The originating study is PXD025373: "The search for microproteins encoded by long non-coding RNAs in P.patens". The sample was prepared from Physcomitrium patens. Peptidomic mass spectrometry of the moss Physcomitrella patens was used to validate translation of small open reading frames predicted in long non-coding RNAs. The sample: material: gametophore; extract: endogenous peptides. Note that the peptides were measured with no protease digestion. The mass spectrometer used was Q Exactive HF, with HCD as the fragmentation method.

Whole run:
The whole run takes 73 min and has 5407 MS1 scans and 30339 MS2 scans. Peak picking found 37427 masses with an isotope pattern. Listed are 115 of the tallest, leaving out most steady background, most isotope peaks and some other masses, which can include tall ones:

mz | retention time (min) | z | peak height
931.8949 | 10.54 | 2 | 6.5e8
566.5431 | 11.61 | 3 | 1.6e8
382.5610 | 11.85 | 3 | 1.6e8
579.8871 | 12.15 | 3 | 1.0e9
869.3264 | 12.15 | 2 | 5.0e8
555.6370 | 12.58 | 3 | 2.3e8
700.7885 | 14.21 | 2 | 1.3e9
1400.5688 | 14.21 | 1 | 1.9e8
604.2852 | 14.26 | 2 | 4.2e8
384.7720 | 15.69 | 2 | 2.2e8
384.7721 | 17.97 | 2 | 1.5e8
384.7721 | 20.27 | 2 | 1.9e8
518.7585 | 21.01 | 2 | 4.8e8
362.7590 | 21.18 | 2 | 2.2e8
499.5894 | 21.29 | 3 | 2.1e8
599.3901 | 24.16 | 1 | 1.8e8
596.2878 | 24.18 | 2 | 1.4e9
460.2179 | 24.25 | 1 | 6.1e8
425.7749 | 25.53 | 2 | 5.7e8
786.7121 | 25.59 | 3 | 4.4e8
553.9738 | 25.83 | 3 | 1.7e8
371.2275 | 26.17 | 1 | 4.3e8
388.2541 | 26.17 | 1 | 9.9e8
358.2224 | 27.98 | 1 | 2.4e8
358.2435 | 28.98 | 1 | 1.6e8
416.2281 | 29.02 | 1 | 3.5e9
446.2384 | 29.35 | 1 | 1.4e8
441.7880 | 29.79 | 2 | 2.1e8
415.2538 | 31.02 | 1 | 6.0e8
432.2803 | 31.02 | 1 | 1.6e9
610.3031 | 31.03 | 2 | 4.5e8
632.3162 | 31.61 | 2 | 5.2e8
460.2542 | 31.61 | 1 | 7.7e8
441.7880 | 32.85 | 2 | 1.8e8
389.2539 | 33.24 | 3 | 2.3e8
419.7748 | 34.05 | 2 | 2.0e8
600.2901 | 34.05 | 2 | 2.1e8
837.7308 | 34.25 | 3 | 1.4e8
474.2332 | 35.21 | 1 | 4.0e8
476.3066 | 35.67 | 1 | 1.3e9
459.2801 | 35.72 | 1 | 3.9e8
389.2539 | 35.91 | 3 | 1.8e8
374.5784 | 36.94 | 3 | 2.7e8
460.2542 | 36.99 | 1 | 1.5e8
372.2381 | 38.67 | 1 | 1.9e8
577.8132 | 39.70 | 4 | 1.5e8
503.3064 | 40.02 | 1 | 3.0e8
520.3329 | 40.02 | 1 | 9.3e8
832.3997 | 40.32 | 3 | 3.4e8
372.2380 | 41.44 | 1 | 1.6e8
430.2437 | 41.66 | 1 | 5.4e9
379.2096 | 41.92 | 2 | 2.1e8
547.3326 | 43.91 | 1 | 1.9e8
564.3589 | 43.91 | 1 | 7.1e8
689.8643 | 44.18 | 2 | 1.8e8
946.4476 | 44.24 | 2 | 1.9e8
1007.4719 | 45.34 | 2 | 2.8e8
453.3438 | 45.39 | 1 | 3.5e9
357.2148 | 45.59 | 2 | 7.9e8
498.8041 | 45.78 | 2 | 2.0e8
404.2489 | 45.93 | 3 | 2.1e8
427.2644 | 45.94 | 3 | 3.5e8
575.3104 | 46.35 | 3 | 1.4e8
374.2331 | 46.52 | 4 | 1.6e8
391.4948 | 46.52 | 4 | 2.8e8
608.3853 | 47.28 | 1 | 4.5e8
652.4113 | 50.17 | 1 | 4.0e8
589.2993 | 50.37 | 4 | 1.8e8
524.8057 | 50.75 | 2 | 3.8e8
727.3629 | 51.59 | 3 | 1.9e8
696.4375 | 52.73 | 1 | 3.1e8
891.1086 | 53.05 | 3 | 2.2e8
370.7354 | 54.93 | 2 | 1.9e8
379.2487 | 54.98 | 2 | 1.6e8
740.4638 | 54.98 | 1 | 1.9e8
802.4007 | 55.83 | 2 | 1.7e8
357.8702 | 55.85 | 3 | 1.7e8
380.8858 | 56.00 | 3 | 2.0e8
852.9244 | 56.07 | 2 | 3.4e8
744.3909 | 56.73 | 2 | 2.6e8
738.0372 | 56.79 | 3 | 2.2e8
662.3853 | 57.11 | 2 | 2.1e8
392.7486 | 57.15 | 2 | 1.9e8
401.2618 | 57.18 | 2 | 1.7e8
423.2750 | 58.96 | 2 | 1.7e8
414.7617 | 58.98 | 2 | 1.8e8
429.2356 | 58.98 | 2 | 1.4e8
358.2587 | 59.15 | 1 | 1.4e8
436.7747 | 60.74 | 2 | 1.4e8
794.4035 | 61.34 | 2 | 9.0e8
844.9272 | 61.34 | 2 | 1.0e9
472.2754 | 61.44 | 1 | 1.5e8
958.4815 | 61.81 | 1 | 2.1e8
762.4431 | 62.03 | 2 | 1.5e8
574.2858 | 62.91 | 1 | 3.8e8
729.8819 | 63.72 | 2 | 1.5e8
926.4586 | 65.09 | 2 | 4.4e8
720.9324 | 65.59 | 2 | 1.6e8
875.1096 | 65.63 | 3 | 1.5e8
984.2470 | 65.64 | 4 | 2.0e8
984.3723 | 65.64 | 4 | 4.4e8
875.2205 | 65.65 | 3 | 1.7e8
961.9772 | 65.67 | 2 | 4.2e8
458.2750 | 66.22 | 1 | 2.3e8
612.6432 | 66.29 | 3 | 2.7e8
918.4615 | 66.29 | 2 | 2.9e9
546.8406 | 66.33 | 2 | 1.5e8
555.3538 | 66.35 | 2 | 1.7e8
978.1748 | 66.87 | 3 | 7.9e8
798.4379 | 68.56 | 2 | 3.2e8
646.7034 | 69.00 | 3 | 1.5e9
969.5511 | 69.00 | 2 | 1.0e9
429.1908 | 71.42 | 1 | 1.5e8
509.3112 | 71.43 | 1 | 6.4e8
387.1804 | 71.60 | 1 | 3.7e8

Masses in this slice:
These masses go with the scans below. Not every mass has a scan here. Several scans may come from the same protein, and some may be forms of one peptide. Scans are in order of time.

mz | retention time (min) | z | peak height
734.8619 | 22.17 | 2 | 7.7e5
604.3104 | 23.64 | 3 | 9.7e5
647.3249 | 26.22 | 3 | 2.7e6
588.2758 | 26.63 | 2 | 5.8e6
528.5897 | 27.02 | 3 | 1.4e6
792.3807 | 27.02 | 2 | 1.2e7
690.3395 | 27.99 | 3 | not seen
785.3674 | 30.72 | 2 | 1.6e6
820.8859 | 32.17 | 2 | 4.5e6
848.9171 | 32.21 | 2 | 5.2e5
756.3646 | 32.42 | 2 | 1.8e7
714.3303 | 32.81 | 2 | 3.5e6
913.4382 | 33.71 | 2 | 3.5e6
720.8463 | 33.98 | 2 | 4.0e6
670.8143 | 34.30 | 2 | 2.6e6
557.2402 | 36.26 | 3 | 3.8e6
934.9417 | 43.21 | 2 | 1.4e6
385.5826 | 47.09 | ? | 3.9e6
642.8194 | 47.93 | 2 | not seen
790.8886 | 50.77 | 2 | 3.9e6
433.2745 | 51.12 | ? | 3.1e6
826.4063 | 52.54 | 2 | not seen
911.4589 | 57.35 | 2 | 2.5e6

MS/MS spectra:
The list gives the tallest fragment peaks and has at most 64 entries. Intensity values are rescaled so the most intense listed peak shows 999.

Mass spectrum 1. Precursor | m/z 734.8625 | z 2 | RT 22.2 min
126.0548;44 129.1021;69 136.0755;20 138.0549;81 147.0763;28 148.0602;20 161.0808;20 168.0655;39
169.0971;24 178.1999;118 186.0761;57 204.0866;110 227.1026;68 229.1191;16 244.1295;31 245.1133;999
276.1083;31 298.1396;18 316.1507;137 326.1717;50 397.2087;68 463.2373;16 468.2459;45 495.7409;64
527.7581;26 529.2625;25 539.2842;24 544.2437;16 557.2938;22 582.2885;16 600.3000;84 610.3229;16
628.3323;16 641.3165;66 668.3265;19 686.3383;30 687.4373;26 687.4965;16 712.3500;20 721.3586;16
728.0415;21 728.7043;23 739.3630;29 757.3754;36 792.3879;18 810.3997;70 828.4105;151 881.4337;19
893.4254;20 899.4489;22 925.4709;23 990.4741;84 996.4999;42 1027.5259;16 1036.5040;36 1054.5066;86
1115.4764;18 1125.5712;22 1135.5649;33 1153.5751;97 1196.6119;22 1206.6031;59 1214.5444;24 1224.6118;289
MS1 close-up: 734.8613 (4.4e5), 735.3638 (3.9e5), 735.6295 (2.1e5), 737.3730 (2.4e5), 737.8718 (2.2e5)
Peak labels: 148.0602 y1; 245.1133 y2; 316.1507 y3; 641.3165 y6; 712.3500 y7; 229.1191 b2; 557.2938 b5; 686.3383 b6; 757.3754 b7; 828.4105 b8; 925.4709 b9; 463.2373 b9^2; 1054.5066 b10; 527.7581 b10^2; 1153.5751 b11; 1224.6118 b12; 227.1026 y2-18; 298.1396 y3-18; 397.2087 y4-18; 468.2459 b4-18; 539.2842 b5-18; 668.3265 b6-18; 739.3630 b7-18; 810.3997 b8-18; 1036.5040 b10-18; 1135.5649 b11-18; 1206.6031 b12-18; 1196.6119 a12; 169.0971 int(AP); 326.1717 int(PEV)
Top hit: EVKEAEAAPEVAPE
Reliability: 0.99
Looks chimeric with: PGEHGSGGVSSYVPPGTSSTESK [z=3] - 893.4254 y9; 990.4741 y10; 1115.4764 b12; 1214.5444 b13

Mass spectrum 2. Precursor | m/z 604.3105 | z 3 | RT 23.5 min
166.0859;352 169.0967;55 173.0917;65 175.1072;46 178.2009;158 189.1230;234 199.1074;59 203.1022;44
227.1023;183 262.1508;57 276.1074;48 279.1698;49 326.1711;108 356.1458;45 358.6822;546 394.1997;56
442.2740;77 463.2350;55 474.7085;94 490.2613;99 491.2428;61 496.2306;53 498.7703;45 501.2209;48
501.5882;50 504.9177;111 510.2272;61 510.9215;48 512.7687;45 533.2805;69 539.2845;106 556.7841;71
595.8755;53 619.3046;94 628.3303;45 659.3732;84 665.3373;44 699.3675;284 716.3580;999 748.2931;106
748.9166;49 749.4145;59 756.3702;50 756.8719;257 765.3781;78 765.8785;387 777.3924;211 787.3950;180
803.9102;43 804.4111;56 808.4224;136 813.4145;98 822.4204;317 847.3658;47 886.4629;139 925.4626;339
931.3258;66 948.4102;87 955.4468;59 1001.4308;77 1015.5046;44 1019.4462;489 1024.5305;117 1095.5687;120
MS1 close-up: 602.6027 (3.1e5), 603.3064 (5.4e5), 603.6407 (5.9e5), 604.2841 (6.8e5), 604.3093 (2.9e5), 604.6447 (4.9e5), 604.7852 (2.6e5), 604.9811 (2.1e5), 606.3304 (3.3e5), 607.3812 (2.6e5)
Peak labels: 262.1508 y2; 490.2613 y4; 619.3046 y5; 716.3580 y6; 358.6822 y6^2; 787.3950 y7; 394.1997 y7^2; 886.4629 y8; 1015.5046 y9; 556.7841 y10^2; 628.3303 b6; 699.3675 b7; 925.4626 b9; 463.2350 b9^2; 1024.5305 b10; 512.7687 b10^2; 1095.5687 b11; 539.2845 b5-18; 169.0967 int(AP); 199.1074 int(PE-28); 227.1023 int(PE); 326.1711 int(PEV)
Top hit: VKEAEAAPEVAPEVESR
Reliability: 0.99

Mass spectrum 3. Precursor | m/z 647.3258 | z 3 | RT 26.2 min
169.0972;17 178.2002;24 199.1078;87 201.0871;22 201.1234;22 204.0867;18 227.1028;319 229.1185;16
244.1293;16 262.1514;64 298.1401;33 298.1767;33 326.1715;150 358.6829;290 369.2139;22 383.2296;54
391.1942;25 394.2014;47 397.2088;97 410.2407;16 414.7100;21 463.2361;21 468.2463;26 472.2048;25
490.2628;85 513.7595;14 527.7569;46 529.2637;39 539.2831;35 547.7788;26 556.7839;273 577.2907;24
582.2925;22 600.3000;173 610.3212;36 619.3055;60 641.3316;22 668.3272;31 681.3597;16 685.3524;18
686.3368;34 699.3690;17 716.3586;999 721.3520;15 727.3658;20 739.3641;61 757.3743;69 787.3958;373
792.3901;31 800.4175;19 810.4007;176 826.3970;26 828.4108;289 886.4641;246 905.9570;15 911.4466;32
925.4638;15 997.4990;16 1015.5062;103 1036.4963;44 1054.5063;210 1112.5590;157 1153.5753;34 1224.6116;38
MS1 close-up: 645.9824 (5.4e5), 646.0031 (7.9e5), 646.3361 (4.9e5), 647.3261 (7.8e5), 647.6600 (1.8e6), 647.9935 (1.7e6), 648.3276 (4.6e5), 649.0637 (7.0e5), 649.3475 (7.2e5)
Compared with scan 2, this peptide measures about 129.05 Da heavier. Shared peaks include scan 2's y5, y6, y6^2, y7, y7^2, y8, y9 and y10^2. Shifted by that mass, divided by the ion's charge: that scan's b6 to 757.3743 (b7 here), b7 to 828.4108 (b8 here), b9 to 1054.5063 (b10 here), b9^2 to 527.7569 (b10^2 here), b10 to 1153.5753 (b11 here).
Peak labels: 262.1514 y2; 391.1942 y3; 490.2628 y4; 619.3055 y5; 716.3586 y6; 358.6829 y6^2; 787.3958 y7; 394.2014 y7^2; 886.4641 y8; 1015.5062 y9; 1112.5590 y10; 556.7839 y10^2; 905.9570 y17^2; 229.1185 b2; 686.3368 b6; 757.3743 b7; 828.4108 b8; 414.7100 b8^2; 925.4638 b9; 463.2361 b9^2; 1054.5063 b10; 527.7569 b10^2; 1153.5753 b11; 577.2907 b11^2; 1224.6116 b12; 997.4990 y9-18; 547.7788 y10-18^2; 468.2463 b4-18; 539.2831 b5-18; 668.3272 b6-18; 739.3641 b7-18; 810.4007 b8-18; 1036.4963 b10-18; 201.1234 a2; 800.4175 a8; 169.0972 int(AP); 199.1078 int(PE-28); 201.0871 int(EA); 227.1028 int(PE); 298.1401 int(APE); 326.1715 int(PEV); 397.2088 int(APEV)
Top hit: EVKEAEAAPEVAPEVESR
Reliability: 0.99

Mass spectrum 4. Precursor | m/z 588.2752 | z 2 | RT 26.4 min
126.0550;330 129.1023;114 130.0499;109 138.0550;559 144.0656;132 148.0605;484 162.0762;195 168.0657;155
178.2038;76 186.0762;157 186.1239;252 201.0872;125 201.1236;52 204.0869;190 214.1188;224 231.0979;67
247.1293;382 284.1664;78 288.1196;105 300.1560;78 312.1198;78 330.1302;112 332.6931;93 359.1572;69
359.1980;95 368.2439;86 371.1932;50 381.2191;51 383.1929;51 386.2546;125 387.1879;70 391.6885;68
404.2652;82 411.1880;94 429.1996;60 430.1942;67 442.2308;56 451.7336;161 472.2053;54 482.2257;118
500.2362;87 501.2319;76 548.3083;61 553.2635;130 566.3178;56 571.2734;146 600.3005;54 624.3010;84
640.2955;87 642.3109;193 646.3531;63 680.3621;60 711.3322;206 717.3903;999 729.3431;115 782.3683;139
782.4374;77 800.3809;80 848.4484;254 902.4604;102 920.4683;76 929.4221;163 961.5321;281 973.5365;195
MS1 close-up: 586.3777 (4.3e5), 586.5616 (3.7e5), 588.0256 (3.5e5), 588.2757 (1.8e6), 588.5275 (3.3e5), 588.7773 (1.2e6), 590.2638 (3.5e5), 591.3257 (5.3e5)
Peak labels: 148.0605 y1; 247.1293 y2; 201.0872 b2; 330.1302 b3; 429.1996 b4; 500.2362 b5; 571.2734 b6; 642.3109 b7; 729.3431 b8; 800.3809 b9; 929.4221 b10; 130.0499 y1-18; 312.1198 b3-18; 411.1880 b4-18; 482.2257 b5-18; 553.2635 b6-18; 624.3010 b7-18; 711.3322 b8-18; 782.3683 b9-18; 214.1188 int(AAA); 288.1196 int(SAE); 300.1560 int(AEV); 359.1572 int(ASAE); 371.1932 int(AEVA); 387.1879 int(SAEV)
Top hit: EAEVAAASAEVE
Reliability: 0.99

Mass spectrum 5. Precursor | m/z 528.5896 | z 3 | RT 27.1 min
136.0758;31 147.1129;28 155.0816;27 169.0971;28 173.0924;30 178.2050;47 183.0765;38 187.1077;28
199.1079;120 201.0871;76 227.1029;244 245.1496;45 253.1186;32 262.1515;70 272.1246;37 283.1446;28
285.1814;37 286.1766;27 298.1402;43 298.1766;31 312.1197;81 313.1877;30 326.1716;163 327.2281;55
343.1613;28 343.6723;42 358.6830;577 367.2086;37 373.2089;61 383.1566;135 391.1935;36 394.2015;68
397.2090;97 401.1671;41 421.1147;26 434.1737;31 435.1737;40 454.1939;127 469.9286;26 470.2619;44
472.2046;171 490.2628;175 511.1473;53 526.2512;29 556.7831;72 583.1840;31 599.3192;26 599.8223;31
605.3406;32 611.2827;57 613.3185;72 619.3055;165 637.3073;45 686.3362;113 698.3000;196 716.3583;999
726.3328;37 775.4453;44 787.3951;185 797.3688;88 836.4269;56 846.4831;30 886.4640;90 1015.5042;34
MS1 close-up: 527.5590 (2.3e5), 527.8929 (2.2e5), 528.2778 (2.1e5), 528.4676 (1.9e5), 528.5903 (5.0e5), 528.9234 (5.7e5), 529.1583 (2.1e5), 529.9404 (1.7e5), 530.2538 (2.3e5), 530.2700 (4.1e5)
Compared with scan 2, this peptide measures about 227.16 Da lighter. The peaks in common include scan 2's y5, y6, y6^2, y7, y7^2, y8, y9 and y10^2. Moved by the same mass: that scan's b6 to 401.1671 (b4 here), b7 to 472.2046 (b5 here), b9 to 698.3000 (b7 here), b10 to 797.3688 (b8 here).
Peak labels: 262.1515 y2; 391.1935 y3; 490.2628 y4; 619.3055 y5; 716.3583 y6; 358.6830 y6^2; 787.3951 y7; 394.2015 y7^2; 886.4640 y8; 1015.5042 y9; 556.7831 y10^2; 201.0871 b2; 401.1671 b4; 472.2046 b5; 698.3000 b7; 797.3688 b8; 183.0765 b2-18; 312.1197 b3-18; 383.1566 b4-18; 454.1939 b5-18; 173.0924 a2; 169.0971 int(AP); 199.1079 int(PE-28); 227.1029 int(PE); 272.1246 int(AEA); 298.1402 int(APE); 326.1716 int(PEV); 343.1613 int(AEAA); 397.2090 int(APEV)
Top hit: EAEAAPEVAPEVESR
Reliability: 0.99

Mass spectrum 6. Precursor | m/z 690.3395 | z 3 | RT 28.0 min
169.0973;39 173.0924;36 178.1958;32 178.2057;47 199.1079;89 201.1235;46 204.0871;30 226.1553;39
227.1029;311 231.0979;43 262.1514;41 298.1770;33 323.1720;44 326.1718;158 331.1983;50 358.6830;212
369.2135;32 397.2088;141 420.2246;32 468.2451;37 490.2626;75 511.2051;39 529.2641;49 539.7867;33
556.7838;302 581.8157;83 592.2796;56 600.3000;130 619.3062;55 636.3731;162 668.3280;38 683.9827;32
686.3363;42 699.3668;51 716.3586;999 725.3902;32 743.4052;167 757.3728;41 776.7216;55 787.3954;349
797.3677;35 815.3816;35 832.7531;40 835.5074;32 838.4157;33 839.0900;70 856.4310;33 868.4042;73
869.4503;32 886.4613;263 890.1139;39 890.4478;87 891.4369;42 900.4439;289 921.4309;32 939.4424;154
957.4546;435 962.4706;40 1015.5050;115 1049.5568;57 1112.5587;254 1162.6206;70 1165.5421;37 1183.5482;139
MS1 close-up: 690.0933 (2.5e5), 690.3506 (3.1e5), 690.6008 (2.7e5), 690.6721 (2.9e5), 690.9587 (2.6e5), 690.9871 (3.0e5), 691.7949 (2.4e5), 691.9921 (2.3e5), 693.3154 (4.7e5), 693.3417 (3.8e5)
Relative to scan 3, this peptide measures about 129.04 Da heavier. Recurring here: scan 3's y5, y6, y6^2, y7, y8, y9, y10 and y10^2. Shifted by that mass, divided by the ion's charge: that scan's b6 to 815.3816 (b7 here), b8 to 957.4546 (b9 here), b10 to 1183.5482 (b11 here), b10^2 to 592.2796 (b11^2 here).
Peak labels: 262.1514 y2; 490.2626 y4; 619.3062 y5; 716.3586 y6; 358.6830 y6^2; 787.3954 y7; 886.4613 y8; 1015.5050 y9; 1112.5587 y10; 556.7838 y10^2; 856.4310 y16^2; 686.3363 b6; 815.3816 b7; 957.4546 b9; 1183.5482 b11; 592.2796 b11^2; 468.2451 b4-18; 668.3280 b6-18; 797.3677 b7-18; 868.4042 b8-18; 939.4424 b9-18; 1165.5421 b11-18; 231.0979 a2; 169.0973 int(AP); 199.1079 int(PE-28); 227.1029 int(PE); 326.1718 int(PEV); 397.2088 int(APEV)
Top hit: EEVKEAEAAPEVAPEVESR
Reliability: 0.99

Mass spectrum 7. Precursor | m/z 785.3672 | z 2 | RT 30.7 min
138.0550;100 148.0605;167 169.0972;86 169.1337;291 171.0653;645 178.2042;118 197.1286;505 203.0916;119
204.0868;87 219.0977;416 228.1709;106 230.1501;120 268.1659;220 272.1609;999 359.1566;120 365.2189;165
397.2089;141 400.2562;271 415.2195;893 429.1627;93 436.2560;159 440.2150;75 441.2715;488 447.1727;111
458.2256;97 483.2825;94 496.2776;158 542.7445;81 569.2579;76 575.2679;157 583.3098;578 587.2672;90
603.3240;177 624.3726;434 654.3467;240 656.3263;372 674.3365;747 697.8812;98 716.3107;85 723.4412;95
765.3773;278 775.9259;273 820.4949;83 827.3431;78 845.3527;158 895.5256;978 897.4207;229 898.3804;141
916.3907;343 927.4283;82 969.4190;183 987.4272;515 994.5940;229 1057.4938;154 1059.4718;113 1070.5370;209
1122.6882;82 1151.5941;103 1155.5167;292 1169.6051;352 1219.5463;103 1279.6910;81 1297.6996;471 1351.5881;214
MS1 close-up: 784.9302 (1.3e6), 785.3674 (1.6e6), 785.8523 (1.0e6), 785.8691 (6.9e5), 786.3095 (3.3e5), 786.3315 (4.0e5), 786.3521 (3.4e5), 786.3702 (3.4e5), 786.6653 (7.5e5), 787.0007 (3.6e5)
Peak labels: 148.0605 y1; 219.0977 y2; 415.2195 y4; 583.3098 y6; 654.3467 y7; 359.1566 b4; 458.2256 b5; 587.2672 b6; 716.3107 b7; 845.3527 b8; 916.3907 b9; 987.4272 b10; 1155.5167 b12; 397.2089 y4-18; 440.2150 b5-18; 569.2579 b6-18; 827.3431 b8-18; 898.3804 b9-18; 969.4190 b10-18; 268.1659 int(APV); 365.2189 int(PAPV); 436.2560 int(PAPVA)
Top hit: ASAEVEEEAAPAPVAE
Reliability: 0.99
Looks chimeric with: ESETKVPEGIVKPVG [z=2] - 272.1609 y3; 400.2562 y4; 447.1727 b4; 575.2679 b5; 674.3365 b6; 895.5256 y9; 994.5940 y10; 1070.5370 b10; 1122.6882 y11; 1169.6051 b11; 1297.6996 b12

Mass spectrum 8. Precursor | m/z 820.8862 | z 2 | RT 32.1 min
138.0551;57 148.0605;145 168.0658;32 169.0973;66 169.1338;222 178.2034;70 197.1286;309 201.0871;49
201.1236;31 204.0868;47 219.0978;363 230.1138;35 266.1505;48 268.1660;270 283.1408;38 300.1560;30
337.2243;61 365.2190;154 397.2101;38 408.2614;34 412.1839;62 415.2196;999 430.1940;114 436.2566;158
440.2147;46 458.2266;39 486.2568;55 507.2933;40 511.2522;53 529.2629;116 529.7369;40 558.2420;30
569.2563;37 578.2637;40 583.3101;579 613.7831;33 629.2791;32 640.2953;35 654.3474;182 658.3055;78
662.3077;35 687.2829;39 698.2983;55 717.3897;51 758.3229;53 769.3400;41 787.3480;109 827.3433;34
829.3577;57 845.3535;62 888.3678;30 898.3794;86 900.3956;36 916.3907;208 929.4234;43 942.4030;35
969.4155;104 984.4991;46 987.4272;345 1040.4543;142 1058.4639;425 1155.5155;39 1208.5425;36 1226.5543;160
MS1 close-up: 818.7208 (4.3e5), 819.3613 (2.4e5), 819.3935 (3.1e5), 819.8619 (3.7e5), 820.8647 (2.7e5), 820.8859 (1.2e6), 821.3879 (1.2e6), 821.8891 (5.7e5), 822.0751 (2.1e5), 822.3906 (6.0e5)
Relative to scan 7, the neutral mass is about 71.04 Da heavier. Recurring here: that scan's y1, y2, y4, y6 and y7. Moved by the same mass: that scan's b4 to 430.1940 (b5 here), b5 to 529.2629 (b6 here), b6 to 658.3055 (b7 here), b7 to 787.3480 (b8 here), b8 to 916.3907 (b9 here).
Peak labels: 148.0605 y1; 219.0978 y2; 415.2196 y4; 486.2568 y5; 583.3101 y6; 654.3474 y7; 230.1138 b3; 430.1940 b5; 529.2629 b6; 658.3055 b7; 787.3480 b8; 916.3907 b9; 987.4272 b10; 1058.4639 b11; 1155.5155 b12; 1226.5543 b13; 201.0871 y2-18; 300.1560 y3-18; 397.2101 y4-18; 283.1408 b4-18; 412.1839 b5-18; 511.2522 b6-18; 640.2953 b7-18; 769.3400 b8-18; 898.3794 b9-18; 969.4155 b10-18; 1040.4543 b11-18; 1208.5425 b13-18; 169.0973 int(AP); 169.1338 int(PV-28); 197.1286 int(PV); 266.1505 int(PAP); 268.1660 int(APV); 365.2190 int(PAPV); 436.2566 int(PAPVA)
Top hit: AASAEVEEEAAPAPVAE
Reliability: 0.99

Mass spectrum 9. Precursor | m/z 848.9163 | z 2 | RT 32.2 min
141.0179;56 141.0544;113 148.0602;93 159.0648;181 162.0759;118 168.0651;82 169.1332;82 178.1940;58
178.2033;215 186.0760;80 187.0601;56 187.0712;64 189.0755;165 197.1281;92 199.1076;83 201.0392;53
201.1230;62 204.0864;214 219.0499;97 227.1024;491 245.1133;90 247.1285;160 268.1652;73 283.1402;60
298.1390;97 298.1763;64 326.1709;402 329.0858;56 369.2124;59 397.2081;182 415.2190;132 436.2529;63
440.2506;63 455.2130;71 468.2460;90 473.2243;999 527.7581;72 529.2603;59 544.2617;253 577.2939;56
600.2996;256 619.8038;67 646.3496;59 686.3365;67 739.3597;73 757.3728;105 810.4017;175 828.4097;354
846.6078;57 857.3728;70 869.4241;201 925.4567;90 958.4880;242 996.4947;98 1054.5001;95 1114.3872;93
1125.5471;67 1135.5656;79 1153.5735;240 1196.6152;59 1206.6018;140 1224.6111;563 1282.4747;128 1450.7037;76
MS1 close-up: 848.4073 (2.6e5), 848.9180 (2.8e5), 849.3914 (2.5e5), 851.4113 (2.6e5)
Relative to scan 1, the neutral mass is about 228.11 Da heavier. Recurring here: scan 1's b7, b8, b9, b10, b10^2, b11, b12 and y1. Shifted by that mass, divided by the ion's charge: that scan's b9^2 to 577.2939 (b11^2 here), y2 to 473.2243 (y4 here), y3 to 544.2617 (y5 here), y6 to 869.4241 (y8 here).
Peak labels: 148.0602 y1; 247.1285 y2; 473.2243 y4; 544.2617 y5; 869.4241 y8; 686.3365 b6; 757.3728 b7; 828.4097 b8; 925.4567 b9; 1054.5001 b10; 527.7581 b10^2; 1153.5735 b11; 577.2939 b11^2; 1224.6111 b12; 1450.7037 b14; 455.2130 y4-18; 468.2460 b4-18; 739.3597 b7-18; 810.4017 b8-18; 1135.5656 b11-18; 1206.6018 b12-18; 201.1230 a2; 1196.6152 a12; 199.1076 int(PE-28); 227.1024 int(PE); 268.1652 int(VAP); 298.1390 int(APE); 326.1709 int(PEV); 397.2081 int(APEV)
Top hit: EVKEAEAAPEVAPEVE
Reliability: 0.99

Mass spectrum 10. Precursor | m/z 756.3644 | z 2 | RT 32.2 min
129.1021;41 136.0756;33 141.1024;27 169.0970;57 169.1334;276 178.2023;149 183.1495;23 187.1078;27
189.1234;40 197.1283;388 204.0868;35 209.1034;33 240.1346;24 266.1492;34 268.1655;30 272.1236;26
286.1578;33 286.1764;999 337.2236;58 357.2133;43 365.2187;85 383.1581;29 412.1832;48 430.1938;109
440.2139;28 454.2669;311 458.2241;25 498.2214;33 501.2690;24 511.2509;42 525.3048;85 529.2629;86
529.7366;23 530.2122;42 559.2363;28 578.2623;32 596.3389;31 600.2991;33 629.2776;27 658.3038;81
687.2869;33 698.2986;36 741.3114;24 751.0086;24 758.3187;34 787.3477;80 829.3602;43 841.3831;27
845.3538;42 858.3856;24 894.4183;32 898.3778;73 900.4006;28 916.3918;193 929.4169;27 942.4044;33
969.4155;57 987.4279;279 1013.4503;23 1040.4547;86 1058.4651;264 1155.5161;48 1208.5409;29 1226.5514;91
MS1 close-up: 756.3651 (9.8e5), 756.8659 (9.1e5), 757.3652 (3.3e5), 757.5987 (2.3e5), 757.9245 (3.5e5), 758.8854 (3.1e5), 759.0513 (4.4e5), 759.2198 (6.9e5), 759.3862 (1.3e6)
Against scan 8, this peptide measures about 129.04 Da lighter. The peaks in common include scan 8's b6, b7, b8, b9, b10, b11, b12 and b13. Moved by the same mass: that scan's y4 to 286.1764 (y3 here), y5 to 357.2133 (y4 here), y6 to 454.2669 (y5 here), y7 to 525.3048 (y6 here).
Peak labels: 189.1234 y2; 286.1764 y3; 357.2133 y4; 454.2669 y5; 525.3048 y6; 596.3389 y7; 430.1938 b5; 529.2629 b6; 658.3038 b7; 787.3477 b8; 916.3918 b9; 987.4279 b10; 1058.4651 b11; 1155.5161 b12; 1226.5514 b13; 268.1655 y3-18; 412.1832 b5-18; 511.2509 b6-18; 898.3778 b9-18; 969.4155 b10-18; 1040.4547 b11-18; 1208.5409 b13-18; 501.2690 a6; 141.1024 int(AP-28); 169.0970 int(AP); 169.1334 int(PV-28); 197.1283 int(PV); 240.1346 int(AAP); 266.1492 int(PAP); 272.1236 int(EAA); 365.2187 int(PAPV)
Top hit: AASAEVEEEAAPAPVA
Reliability: 0.99

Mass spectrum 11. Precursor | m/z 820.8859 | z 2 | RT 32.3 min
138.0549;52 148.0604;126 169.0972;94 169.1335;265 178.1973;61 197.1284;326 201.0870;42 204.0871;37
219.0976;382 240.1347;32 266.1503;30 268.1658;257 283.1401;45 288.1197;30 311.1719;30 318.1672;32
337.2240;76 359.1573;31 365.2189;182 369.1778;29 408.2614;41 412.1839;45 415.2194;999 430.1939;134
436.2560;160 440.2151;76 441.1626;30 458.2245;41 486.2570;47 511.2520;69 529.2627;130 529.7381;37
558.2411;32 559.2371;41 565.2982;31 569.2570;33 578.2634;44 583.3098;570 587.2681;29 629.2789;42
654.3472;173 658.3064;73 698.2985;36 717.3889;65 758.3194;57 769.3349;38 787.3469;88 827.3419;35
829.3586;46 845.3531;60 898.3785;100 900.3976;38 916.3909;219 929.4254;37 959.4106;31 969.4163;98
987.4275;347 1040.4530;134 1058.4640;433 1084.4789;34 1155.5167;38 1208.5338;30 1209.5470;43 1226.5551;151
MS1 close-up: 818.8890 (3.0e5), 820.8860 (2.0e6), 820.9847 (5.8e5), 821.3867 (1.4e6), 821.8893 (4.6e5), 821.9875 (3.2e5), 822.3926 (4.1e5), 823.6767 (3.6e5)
The same precursor as scan 8 and at about the same time. Shared peaks include that scan's b12, b13, y1, y2, y4, y5, y6 and y7.
Peak labels: 148.0604 y1; 219.0976 y2; 318.1672 y3; 415.2194 y4; 486.2570 y5; 583.3098 y6; 654.3472 y7; 430.1939 b5; 529.2627 b6; 658.3064 b7; 787.3469 b8; 916.3909 b9; 987.4275 b10; 1058.4640 b11; 1155.5167 b12; 1226.5551 b13; 201.0870 y2-18; 565.2982 y6-18; 283.1401 b4-18; 412.1839 b5-18; 511.2520 b6-18; 769.3349 b8-18; 898.3785 b9-18; 969.4163 b10-18; 1040.4530 b11-18; 1208.5338 b13-18; 169.0972 int(AP); 169.1335 int(PV-28); 197.1284 int(PV); 240.1347 int(AAP); 266.1503 int(PAP); 268.1658 int(APV); 288.1197 int(SAE); 311.1719 int(AAPA); 359.1573 int(ASAE); 365.2189 int(PAPV); 369.1778 int(EAAP); 436.2560 int(PAPVA); 1209.5470 b13-18 M+1
Top hit: AASAEVEEEAAPAPVAE
Reliability: 0.99

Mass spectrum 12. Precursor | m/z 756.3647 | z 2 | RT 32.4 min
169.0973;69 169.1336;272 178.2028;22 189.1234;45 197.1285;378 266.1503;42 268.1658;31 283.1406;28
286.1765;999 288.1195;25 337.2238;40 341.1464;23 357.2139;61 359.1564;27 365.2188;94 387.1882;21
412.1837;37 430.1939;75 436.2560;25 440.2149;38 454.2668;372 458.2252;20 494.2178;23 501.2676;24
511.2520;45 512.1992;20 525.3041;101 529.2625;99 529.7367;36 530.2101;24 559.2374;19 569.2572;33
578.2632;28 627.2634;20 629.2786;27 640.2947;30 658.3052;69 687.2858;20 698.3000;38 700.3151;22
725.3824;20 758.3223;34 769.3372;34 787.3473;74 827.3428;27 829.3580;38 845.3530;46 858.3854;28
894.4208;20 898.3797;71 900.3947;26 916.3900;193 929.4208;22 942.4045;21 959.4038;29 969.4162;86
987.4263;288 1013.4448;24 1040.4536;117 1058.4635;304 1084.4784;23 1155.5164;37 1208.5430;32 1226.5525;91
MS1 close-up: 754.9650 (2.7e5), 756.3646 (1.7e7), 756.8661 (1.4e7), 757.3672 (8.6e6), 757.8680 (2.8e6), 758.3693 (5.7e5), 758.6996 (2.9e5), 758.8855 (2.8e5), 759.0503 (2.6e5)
The same precursor as scan 10 and at about the same time. The peaks in common include scan 10's b11, b12, b13, y2, y3, y4, y5 and y6.
Peak labels: 189.1234 y2; 286.1765 y3; 357.2139 y4; 454.2668 y5; 525.3041 y6; 725.3824 y8; 430.1939 b5; 529.2625 b6; 658.3052 b7; 787.3473 b8; 916.3900 b9; 987.4263 b10; 1058.4635 b11; 1155.5164 b12; 1226.5525 b13; 268.1658 y3-18; 283.1406 b4-18; 412.1837 b5-18; 511.2520 b6-18; 640.2947 b7-18; 769.3372 b8-18; 898.3797 b9-18; 969.4162 b10-18; 1040.4536 b11-18; 1208.5430 b13-18; 501.2676 a6; 169.0973 int(AP); 169.1336 int(PV-28); 197.1285 int(PV); 266.1503 int(PAP); 288.1195 int(SAE); 359.1564 int(ASAE); 365.2188 int(PAPV); 387.1882 int(SAEV)
Top hit: AASAEVEEEAAPAPVA
Reliability: 0.99

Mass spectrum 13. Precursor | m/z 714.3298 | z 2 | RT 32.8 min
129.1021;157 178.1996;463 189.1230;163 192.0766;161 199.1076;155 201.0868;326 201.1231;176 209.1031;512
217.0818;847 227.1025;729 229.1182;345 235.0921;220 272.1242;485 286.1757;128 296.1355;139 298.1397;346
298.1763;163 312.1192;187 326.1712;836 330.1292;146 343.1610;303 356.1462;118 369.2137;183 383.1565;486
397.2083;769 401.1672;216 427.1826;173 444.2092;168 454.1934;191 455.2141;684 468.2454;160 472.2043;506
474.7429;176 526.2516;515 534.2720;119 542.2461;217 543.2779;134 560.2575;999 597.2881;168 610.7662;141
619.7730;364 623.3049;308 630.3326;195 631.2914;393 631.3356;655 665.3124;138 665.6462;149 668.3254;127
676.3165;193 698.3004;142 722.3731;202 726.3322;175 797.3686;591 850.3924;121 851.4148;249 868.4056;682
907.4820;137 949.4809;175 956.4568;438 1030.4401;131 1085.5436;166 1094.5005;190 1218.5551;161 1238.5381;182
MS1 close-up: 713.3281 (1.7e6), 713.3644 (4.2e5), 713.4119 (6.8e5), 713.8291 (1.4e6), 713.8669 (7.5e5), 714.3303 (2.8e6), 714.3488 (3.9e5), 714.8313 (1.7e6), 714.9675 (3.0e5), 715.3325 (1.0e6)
Compared with scan 5, the neutral mass is about 156.10 Da lighter. Recurring here: that scan's b2, b4, b5, b7 and b8. Moved by the same mass: that scan's y3 to 235.0921 (y2 here), y6 to 560.2575 (y5 here), y7 to 631.2914 (y6 here).
Peak labels: 235.0921 y2; 560.2575 y5; 631.2914 y6; 956.4568 y9; 201.0868 b2; 330.1292 b3; 401.1672 b4; 472.2043 b5; 698.3004 b7; 797.3686 b8; 868.4056 b9; 1094.5005 b11; 217.0818 y2-18; 542.2461 y5-18; 312.1192 b3-18; 383.1565 b4-18; 454.1934 b5-18; 850.3924 b9-18; 444.2092 a5; 272.1242 int(AEA); 298.1397 int(APE); 326.1712 int(PEV); 343.1610 int(AEAA); 397.2083 int(APEV); 455.2141 int(PEVE); 623.3049 int(PEVAPE)
Top hit: EAEAAPEVAPEVES
Reliability: 0.99

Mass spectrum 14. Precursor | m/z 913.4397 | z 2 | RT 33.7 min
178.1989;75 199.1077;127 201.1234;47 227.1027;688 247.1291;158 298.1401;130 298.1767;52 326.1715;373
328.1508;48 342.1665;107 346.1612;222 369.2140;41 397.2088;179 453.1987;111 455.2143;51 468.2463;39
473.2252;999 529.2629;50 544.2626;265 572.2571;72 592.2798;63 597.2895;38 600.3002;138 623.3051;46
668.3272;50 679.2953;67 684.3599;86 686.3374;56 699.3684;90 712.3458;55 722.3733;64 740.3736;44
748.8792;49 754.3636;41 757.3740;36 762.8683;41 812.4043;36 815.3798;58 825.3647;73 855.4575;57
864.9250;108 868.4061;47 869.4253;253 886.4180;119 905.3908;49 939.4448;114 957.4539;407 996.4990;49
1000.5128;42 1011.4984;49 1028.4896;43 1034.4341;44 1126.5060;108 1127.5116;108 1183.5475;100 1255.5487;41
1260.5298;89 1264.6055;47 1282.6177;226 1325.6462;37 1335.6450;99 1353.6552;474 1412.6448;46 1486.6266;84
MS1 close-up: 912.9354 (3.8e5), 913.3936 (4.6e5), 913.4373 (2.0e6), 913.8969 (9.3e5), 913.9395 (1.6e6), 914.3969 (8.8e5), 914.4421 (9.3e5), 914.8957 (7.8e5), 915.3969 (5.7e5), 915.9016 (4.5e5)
Relative to scan 9, this peptide measures about 129.05 Da heavier. Recurring here: that scan's y2, y4, y5 and y8. Shifted by that mass, divided by the ion's charge: scan 9's b6 to 815.3798 (b7 here), b7 to 886.4180 (b8 here), b8 to 957.4539 (b9 here), b10 to 1183.5475 (b11 here), b10^2 to 592.2798 (b11^2 here).
Peak labels: 247.1291 y2; 473.2252 y4; 544.2626 y5; 869.4253 y8; 1011.4984 y10; 686.3374 b6; 815.3798 b7; 886.4180 b8; 957.4539 b9; 1183.5475 b11; 592.2798 b11^2; 1282.6177 b12; 1353.6552 b13; 455.2143 y4-18; 754.3636 y7-18; 468.2463 b4-18; 597.2895 b5-18; 668.3272 b6-18; 868.4061 b8-18; 939.4448 b9-18; 1264.6055 b12-18; 1335.6450 b13-18; 199.1077 int(PE-28); 227.1027 int(PE); 298.1401 int(APE); 326.1715 int(PEV); 397.2088 int(APEV); 623.3051 int(PEVAPE)
Top hit: EEVKEAEAAPEVAPEVE
Reliability: 0.99
Looks chimeric with: AKDVGVEPGFPSKDYTD [z=2] - 699.3684 b7; 825.3647 y7; 1000.5128 b10; 1126.5060 y10; 1255.5487 y11

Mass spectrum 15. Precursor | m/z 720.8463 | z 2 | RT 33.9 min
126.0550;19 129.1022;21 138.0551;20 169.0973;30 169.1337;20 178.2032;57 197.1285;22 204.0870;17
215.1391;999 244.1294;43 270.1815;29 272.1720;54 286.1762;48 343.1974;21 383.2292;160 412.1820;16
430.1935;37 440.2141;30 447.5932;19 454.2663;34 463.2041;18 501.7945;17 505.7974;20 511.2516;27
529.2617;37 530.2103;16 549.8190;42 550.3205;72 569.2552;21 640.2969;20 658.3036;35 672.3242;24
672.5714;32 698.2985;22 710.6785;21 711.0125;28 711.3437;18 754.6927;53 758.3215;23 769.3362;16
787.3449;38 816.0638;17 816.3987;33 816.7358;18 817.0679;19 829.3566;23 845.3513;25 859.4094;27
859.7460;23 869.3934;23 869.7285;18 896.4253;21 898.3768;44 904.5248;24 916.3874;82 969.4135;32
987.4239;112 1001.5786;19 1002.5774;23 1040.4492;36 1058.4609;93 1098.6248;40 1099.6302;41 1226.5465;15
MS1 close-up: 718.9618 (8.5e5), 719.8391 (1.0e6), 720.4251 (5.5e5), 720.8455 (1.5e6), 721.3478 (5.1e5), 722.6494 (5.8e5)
Relative to scan 10, this peptide measures about 71.04 Da lighter. Recurring here: scan 10's b5, b6, b7, b8, b9, b10, b11 and b13. Moved by the same mass: scan 10's y3 to 215.1391 (y2 here), y4 to 286.1762 (y3 here), y5 to 383.2292 (y4 here), y6 to 454.2663 (y5 here).
Peak labels: 215.1391 y2; 286.1762 y3; 383.2292 y4; 454.2663 y5; 430.1935 b5; 529.2617 b6; 658.3036 b7; 787.3449 b8; 916.3874 b9; 987.4239 b10; 1058.4609 b11; 1226.5465 b13; 197.1285 y2-18; 412.1820 b5-18; 511.2516 b6-18; 640.2969 b7-18; 769.3362 b8-18; 898.3768 b9-18; 969.4135 b10-18; 1040.4492 b11-18; 169.0973 int(AP)
Top hit: AASAEVEEEAAPAPV
Reliability: 0.99

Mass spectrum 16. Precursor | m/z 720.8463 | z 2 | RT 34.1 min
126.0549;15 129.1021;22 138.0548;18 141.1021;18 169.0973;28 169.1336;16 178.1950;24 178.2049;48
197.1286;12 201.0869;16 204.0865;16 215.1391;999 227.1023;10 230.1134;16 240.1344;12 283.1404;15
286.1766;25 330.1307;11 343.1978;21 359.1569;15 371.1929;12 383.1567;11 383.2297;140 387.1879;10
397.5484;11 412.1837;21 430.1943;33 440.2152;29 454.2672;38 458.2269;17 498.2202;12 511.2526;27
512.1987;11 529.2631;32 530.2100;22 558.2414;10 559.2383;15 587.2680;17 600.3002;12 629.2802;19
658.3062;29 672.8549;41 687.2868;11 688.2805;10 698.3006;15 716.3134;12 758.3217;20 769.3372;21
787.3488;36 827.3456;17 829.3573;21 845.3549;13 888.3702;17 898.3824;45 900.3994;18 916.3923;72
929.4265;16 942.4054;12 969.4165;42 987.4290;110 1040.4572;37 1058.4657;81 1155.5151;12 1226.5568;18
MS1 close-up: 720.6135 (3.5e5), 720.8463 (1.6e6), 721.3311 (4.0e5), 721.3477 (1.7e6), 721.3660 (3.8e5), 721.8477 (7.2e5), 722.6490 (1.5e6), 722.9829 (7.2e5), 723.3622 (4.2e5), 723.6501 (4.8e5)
The same precursor as scan 15 and at about the same time. Recurring here: scan 15's b9, b10, b11, b13, y2, y3, y4 and y5.
Peak labels: 215.1391 y2; 286.1766 y3; 383.2297 y4; 454.2672 y5; 230.1134 b3; 430.1943 b5; 529.2631 b6; 658.3062 b7; 787.3488 b8; 916.3923 b9; 987.4290 b10; 1058.4657 b11; 1155.5151 b12; 1226.5568 b13; 197.1286 y2-18; 283.1404 b4-18; 412.1837 b5-18; 511.2526 b6-18; 769.3372 b8-18; 898.3824 b9-18; 969.4165 b10-18; 1040.4572 b11-18; 141.1021 int(AP-28); 169.0973 int(AP); 201.0869 int(AE); 240.1344 int(AAP); 330.1307 int(EEA); 359.1569 int(ASAE); 387.1879 int(SAEV)
Top hit: AASAEVEEEAAPAPV
Reliability: 0.99

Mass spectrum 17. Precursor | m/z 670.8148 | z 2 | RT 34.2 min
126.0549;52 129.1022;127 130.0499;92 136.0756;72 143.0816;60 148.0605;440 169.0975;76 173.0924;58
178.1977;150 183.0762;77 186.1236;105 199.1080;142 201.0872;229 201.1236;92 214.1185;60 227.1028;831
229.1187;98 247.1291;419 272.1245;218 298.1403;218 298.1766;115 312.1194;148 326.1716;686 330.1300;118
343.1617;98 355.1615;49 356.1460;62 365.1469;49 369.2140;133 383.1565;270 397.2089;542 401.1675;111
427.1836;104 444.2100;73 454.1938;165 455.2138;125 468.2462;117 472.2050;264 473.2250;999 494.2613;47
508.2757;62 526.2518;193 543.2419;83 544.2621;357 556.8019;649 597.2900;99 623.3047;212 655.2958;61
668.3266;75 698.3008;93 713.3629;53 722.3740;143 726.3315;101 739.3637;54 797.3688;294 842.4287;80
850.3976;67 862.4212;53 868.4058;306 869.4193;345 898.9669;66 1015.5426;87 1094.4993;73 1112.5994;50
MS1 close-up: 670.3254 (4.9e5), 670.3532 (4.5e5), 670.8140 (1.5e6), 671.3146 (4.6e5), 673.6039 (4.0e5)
Against scan 13, the neutral mass is about 87.03 Da lighter. The peaks in common include scan 13's b2, b3, b4, b5, b7, b8, b9 and b11. Shifted by that mass: scan 13's y2 to 148.0605 (y1 here), y5 to 473.2250 (y4 here), y6 to 544.2621 (y5 here), y9 to 869.4193 (y8 here).
Peak labels: 148.0605 y1; 247.1291 y2; 473.2250 y4; 544.2621 y5; 869.4193 y8; 201.0872 b2; 330.1300 b3; 401.1675 b4; 472.2050 b5; 698.3008 b7; 797.3688 b8; 868.4058 b9; 1094.4993 b11; 130.0499 y1-18; 229.1187 y2-18; 455.2138 y4-18; 526.2518 y5-18; 183.0762 b2-18; 312.1194 b3-18; 383.1565 b4-18; 454.1938 b5-18; 850.3976 b9-18; 173.0924 a2; 444.2100 a5; 143.0816 int(AA); 169.0975 int(AP); 199.1080 int(PE-28); 227.1028 int(PE); 272.1245 int(AEA); 298.1403 int(APE); 326.1716 int(PEV); 343.1617 int(AEAA); 397.2089 int(APEV); 494.2613 int(PEVAP); 623.3047 int(PEVAPE)
Top hit: EAEAAPEVAPEVE
Reliability: 0.99

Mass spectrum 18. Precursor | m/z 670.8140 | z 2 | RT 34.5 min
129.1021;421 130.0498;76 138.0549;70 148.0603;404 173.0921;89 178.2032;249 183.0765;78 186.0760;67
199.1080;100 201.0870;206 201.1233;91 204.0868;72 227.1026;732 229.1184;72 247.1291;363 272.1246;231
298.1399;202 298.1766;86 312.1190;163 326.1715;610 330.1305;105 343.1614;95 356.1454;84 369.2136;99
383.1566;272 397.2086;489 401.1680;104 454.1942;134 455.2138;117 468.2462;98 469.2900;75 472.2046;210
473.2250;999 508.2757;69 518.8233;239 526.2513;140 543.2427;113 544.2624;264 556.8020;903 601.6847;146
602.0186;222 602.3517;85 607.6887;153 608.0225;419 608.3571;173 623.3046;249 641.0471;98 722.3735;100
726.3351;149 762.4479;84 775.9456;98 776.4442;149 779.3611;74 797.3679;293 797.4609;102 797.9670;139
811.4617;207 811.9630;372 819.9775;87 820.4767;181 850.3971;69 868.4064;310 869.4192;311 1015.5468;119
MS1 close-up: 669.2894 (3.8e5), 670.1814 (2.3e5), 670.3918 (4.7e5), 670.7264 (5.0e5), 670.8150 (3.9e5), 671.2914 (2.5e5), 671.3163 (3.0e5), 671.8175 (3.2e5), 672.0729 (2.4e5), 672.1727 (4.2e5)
Same precursor as scan 17 and at about the same time. Shared peaks include scan 17's b5, b8, b9, y1, y2, y4, y5 and y8.
Peak labels: 148.0603 y1; 247.1291 y2; 473.2250 y4; 544.2624 y5; 869.4192 y8; 201.0870 b2; 330.1305 b3; 401.1680 b4; 472.2046 b5; 797.3679 b8; 868.4064 b9; 130.0498 y1-18; 229.1184 y2-18; 455.2138 y4-18; 526.2513 y5-18; 183.0765 b2-18; 312.1190 b3-18; 383.1566 b4-18; 454.1942 b5-18; 779.3611 b8-18; 850.3971 b9-18; 173.0921 a2; 272.1246 int(AEA); 298.1399 int(APE); 326.1715 int(PEV); 343.1614 int(AEAA); 397.2086 int(APEV); 623.3046 int(PEVAPE)
Top hit: EAEAAPEVAPEVE
Reliability: 0.99

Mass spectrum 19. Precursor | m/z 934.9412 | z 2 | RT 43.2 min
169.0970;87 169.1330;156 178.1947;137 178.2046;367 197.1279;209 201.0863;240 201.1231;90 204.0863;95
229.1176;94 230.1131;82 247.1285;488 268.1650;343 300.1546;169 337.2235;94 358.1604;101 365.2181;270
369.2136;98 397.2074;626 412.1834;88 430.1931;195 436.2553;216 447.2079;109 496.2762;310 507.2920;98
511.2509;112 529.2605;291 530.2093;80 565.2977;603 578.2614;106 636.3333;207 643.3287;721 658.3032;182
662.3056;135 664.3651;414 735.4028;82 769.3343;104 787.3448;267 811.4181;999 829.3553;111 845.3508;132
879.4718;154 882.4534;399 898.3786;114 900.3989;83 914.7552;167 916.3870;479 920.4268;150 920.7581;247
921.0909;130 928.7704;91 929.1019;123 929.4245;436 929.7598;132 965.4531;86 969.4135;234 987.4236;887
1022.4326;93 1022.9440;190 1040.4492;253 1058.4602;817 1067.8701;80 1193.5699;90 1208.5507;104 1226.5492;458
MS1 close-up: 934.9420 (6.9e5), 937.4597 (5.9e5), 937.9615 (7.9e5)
Against scan 8, the neutral mass is about 228.11 Da heavier. Recurring here: scan 8's b5, b6, b7, b8, b9, b10, b11 and b13. Moved by the same mass: that scan's y2 to 447.2079 (y4 here), y4 to 643.3287 (y6 here), y6 to 811.4181 (y8 here), y7 to 882.4534 (y9 here).
Peak labels: 247.1285 y2; 447.2079 y4; 643.3287 y6; 811.4181 y8; 882.4534 y9; 230.1131 b3; 430.1931 b5; 529.2605 b6; 658.3032 b7; 787.3448 b8; 916.3870 b9; 987.4236 b10; 1058.4602 b11; 1226.5492 b13; 229.1176 y2-18; 358.1604 y3-18; 1193.5699 y12-18; 412.1834 b5-18; 511.2509 b6-18; 769.3343 b8-18; 898.3786 b9-18; 969.4135 b10-18; 1040.4492 b11-18; 1208.5507 b13-18; 169.0970 int(AP); 169.1330 int(PV-28); 197.1279 int(PV); 201.0863 int(AE); 268.1650 int(APV); 300.1546 int(AEV); 365.2181 int(PAPV); 397.2074 int(PVAE); 436.2553 int(PAPVA); 496.2762 int(PVAEV); 565.2977 int(PAPVAE)
Top hit: AASAEVEEEAAPAPVAEVE
Reliability: 0.99

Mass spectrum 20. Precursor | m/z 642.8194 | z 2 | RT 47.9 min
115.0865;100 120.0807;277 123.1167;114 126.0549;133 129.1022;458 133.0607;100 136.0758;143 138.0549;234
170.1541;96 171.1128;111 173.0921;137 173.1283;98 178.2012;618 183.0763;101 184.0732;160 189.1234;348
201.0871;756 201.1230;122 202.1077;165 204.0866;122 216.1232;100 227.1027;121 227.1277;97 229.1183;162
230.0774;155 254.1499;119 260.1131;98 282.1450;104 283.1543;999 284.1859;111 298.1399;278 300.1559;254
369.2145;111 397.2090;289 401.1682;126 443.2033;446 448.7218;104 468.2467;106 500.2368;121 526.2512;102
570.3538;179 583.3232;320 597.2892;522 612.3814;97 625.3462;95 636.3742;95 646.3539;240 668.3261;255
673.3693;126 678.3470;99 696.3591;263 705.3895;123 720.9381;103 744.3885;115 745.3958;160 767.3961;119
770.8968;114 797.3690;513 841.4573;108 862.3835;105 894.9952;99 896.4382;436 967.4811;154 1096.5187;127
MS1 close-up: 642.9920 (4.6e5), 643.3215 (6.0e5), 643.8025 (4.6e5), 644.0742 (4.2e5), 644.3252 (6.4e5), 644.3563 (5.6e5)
Peak labels: 189.1234 y2; 201.0871 b2; 300.1559 b3; 397.2090 b4; 526.2512 b5; 597.2892 b6; 696.3591 b7; 767.3961 b8; 896.4382 b9; 967.4811 b10; 1096.5187 b11; 171.1128 y2-18; 500.2368 y5-18; 183.0763 b2-18; 282.1450 b3-18; 678.3470 b7-18; 173.0921 a2; 369.2145 a4; 298.1399 int(PEA); 401.1682 int(AEAE); 468.2467 int(PEAVA)
Top hit: EAVPEAVAEAEVA
Reliability: 0.99

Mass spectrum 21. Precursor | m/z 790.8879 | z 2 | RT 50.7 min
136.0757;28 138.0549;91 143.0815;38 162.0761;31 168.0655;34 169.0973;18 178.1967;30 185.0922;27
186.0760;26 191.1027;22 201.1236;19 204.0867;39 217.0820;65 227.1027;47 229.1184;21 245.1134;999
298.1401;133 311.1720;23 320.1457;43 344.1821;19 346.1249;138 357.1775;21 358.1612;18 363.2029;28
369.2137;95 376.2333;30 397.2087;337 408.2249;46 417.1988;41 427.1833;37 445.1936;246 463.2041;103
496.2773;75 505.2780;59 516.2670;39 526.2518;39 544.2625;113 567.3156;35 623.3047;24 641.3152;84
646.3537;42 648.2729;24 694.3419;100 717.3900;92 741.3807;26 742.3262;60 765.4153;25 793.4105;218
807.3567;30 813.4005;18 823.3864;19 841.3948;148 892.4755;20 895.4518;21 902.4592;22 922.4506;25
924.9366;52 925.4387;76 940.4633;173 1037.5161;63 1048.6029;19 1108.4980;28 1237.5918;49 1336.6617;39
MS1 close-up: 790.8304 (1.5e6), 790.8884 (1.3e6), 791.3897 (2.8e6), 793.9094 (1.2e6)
Peak labels: 245.1134 y2; 344.1821 y3; 217.0820 b2; 346.1249 b3; 445.1936 b4; 544.2625 b5; 641.3152 b6; 841.3948 b8; 940.4633 b9; 1037.5161 b10; 1237.5918 b12; 1336.6617 b13; 227.1027 y2-18; 397.2087 y4-18; 793.4105 y8-18; 427.1833 b4-18; 526.2518 b5-18; 623.3047 b6-18; 823.3864 b8-18; 922.4506 b9-18; 417.1988 a4; 516.2670 a5; 813.4005 a8; 201.1236 int(EV-28); 229.1184 int(EV); 298.1401 int(PEA); 358.1612 int(EEV)
Top hit: SEEVVPEAVPEAVPE
Reliability: 0.99

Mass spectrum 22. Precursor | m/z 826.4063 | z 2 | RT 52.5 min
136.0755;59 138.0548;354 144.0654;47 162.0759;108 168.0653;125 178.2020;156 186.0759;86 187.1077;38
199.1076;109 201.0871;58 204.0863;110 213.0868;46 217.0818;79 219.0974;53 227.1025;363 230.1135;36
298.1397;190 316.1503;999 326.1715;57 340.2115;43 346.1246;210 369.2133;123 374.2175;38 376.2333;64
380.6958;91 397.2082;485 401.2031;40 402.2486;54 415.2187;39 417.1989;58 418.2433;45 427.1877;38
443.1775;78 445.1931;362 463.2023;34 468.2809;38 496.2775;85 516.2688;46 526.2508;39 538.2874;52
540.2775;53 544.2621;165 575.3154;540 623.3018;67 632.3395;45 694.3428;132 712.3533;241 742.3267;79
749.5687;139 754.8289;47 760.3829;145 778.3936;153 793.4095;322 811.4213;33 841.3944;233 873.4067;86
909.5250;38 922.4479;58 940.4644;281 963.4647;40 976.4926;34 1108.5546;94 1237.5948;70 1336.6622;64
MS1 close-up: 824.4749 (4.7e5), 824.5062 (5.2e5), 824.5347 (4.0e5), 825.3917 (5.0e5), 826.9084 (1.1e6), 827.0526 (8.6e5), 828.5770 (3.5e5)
Against scan 21, the neutral mass is about 71.04 Da heavier. The peaks in common include that scan's b2, b3, b4, b5, b8, b9, b12 and b13. Moved by the same mass: that scan's y2 to 316.1503 (y3 here), y3 to 415.2187 (y4 here).
Peak labels: 219.0974 y2; 316.1503 y3; 415.2187 y4; 712.3533 y7; 811.4213 y8; 1108.5546 y11; 217.0818 b2; 346.1246 b3; 445.1931 b4; 544.2621 b5; 841.3944 b8; 940.4644 b9; 1237.5948 b12; 1336.6622 b13; 201.0871 y2-18; 298.1397 y3-18; 397.2082 y4-18; 694.3428 y7-18; 793.4095 y8-18; 526.2508 b5-18; 623.3018 b6-18; 922.4479 b9-18; 417.1989 a4; 516.2688 a5; 199.1076 int(PE-28); 227.1025 int(PE); 326.1715 int(VPE)
Top hit: SEEVVPEAVPEAVPEA
Reliability: 0.99

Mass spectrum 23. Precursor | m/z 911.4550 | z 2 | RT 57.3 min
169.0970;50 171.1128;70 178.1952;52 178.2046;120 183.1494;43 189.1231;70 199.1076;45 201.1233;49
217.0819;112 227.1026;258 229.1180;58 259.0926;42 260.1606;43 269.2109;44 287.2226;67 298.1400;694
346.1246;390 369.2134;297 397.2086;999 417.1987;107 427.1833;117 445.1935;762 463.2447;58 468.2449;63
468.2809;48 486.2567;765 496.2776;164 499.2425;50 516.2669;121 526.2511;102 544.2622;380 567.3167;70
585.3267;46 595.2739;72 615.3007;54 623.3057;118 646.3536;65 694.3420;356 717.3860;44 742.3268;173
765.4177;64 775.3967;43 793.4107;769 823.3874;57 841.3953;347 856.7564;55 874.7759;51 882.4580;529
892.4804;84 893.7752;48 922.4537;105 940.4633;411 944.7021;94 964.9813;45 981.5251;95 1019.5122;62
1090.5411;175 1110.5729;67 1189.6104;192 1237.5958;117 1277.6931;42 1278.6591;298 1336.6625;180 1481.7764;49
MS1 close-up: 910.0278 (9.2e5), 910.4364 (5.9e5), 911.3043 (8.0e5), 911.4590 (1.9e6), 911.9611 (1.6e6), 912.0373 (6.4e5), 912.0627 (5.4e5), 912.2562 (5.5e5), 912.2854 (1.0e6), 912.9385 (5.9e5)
Relative to scan 22, this peptide measures about 170.10 Da heavier. The peaks in common include scan 22's b2, b3, b4, b5, b8, b9, b12 and b13. Shifted by that mass: that scan's y3 to 486.2567 (y5 here), y4 to 585.3267 (y6 here), y7 to 882.4580 (y9 here), y8 to 981.5251 (y10 here), y11 to 1278.6591 (y13 here).
Peak labels: 189.1231 y2; 260.1606 y3; 486.2567 y5; 585.3267 y6; 882.4580 y9; 981.5251 y10; 1278.6591 y13; 217.0819 b2; 346.1246 b3; 445.1935 b4; 544.2622 b5; 841.3953 b8; 940.4633 b9; 1237.5958 b12; 1336.6625 b13; 171.1128 y2-18; 468.2449 y5-18; 567.3167 y6-18; 427.1833 b4-18; 526.2511 b5-18; 623.3057 b6-18; 823.3874 b8-18; 922.4537 b9-18; 1019.5122 b10-18; 417.1987 a4; 516.2669 a5; 199.1076 int(PE-28); 201.1233 int(EV-28); 227.1026 int(PE); 229.1180 int(EV); 259.0926 int(EE); 298.1400 int(PEA); 397.2086 int(VPEA)
Top hit: SEEVVPEAVPEAVPEAVA
Reliability: 0.98

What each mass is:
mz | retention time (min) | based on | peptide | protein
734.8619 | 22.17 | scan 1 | EVKEAEAAPEVAPE | Uncharacterized protein (A0A2K1IQN4)
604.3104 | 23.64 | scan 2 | VKEAEAAPEVAPEVESR | Uncharacterized protein (A0A2K1IQN4)
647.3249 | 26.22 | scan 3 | EVKEAEAAPEVAPEVESR | Uncharacterized protein (A0A2K1IQN4)
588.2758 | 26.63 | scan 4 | EAEVAAASAEVE | Uncharacterized protein (A0A2K1IQN4)
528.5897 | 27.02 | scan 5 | EAEAAPEVAPEVESR | Uncharacterized protein (A0A2K1IQN4)
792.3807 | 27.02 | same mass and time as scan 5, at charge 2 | EAEAAPEVAPEVESR | Uncharacterized protein (A0A2K1IQN4)
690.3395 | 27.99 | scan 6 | EEVKEAEAAPEVAPEVESR | Uncharacterized protein (A0A2K1IQN4)
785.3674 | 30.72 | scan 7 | ASAEVEEEAAPAPVAE | Uncharacterized protein (A0A2K1IQN4)
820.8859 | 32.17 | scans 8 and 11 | AASAEVEEEAAPAPVAE | Uncharacterized protein (A0A2K1IQN4)
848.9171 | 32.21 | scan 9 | EVKEAEAAPEVAPEVE | Uncharacterized protein (A0A2K1IQN4)
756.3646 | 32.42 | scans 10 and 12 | AASAEVEEEAAPAPVA | Uncharacterized protein (A0A2K1IQN4)
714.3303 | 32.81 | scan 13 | EAEAAPEVAPEVES | Uncharacterized protein (A0A2K1IQN4)
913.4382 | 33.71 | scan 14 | EEVKEAEAAPEVAPEVE | Uncharacterized protein (A0A2K1IQN4)
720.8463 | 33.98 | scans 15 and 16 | AASAEVEEEAAPAPV | Uncharacterized protein (A0A2K1IQN4)
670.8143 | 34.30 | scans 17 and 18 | EAEAAPEVAPEVE | Uncharacterized protein (A0A2K1IQN4)
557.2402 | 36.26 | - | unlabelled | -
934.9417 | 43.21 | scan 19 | AASAEVEEEAAPAPVAEVE | Uncharacterized protein (A0A2K1IQN4)
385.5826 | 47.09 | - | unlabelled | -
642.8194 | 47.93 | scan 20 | EAVPEAVAEAEVA | Uncharacterized protein (A0A2K1IQN4)
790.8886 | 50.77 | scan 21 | SEEVVPEAVPEAVPE | Uncharacterized protein (A0A2K1IQN4)
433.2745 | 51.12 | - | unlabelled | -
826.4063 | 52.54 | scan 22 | SEEVVPEAVPEAVPEA | Uncharacterized protein (A0A2K1IQN4)
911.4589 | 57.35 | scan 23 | SEEVVPEAVPEAVPEAVA | Uncharacterized protein (A0A2K1IQN4)

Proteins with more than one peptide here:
- Scans 1, 2, 3, 4, 5, 6, 7, 8, 9, 10, 11, 12, 13, 14, 15, 16, 17, 18, 19, 20, 21, 22 and 23: 19 peptides of Uncharacterized protein (PHYPA_025712, A0A2K1IQN4). These scans cover residues 766-784 and 792-833 of its 3556 residues.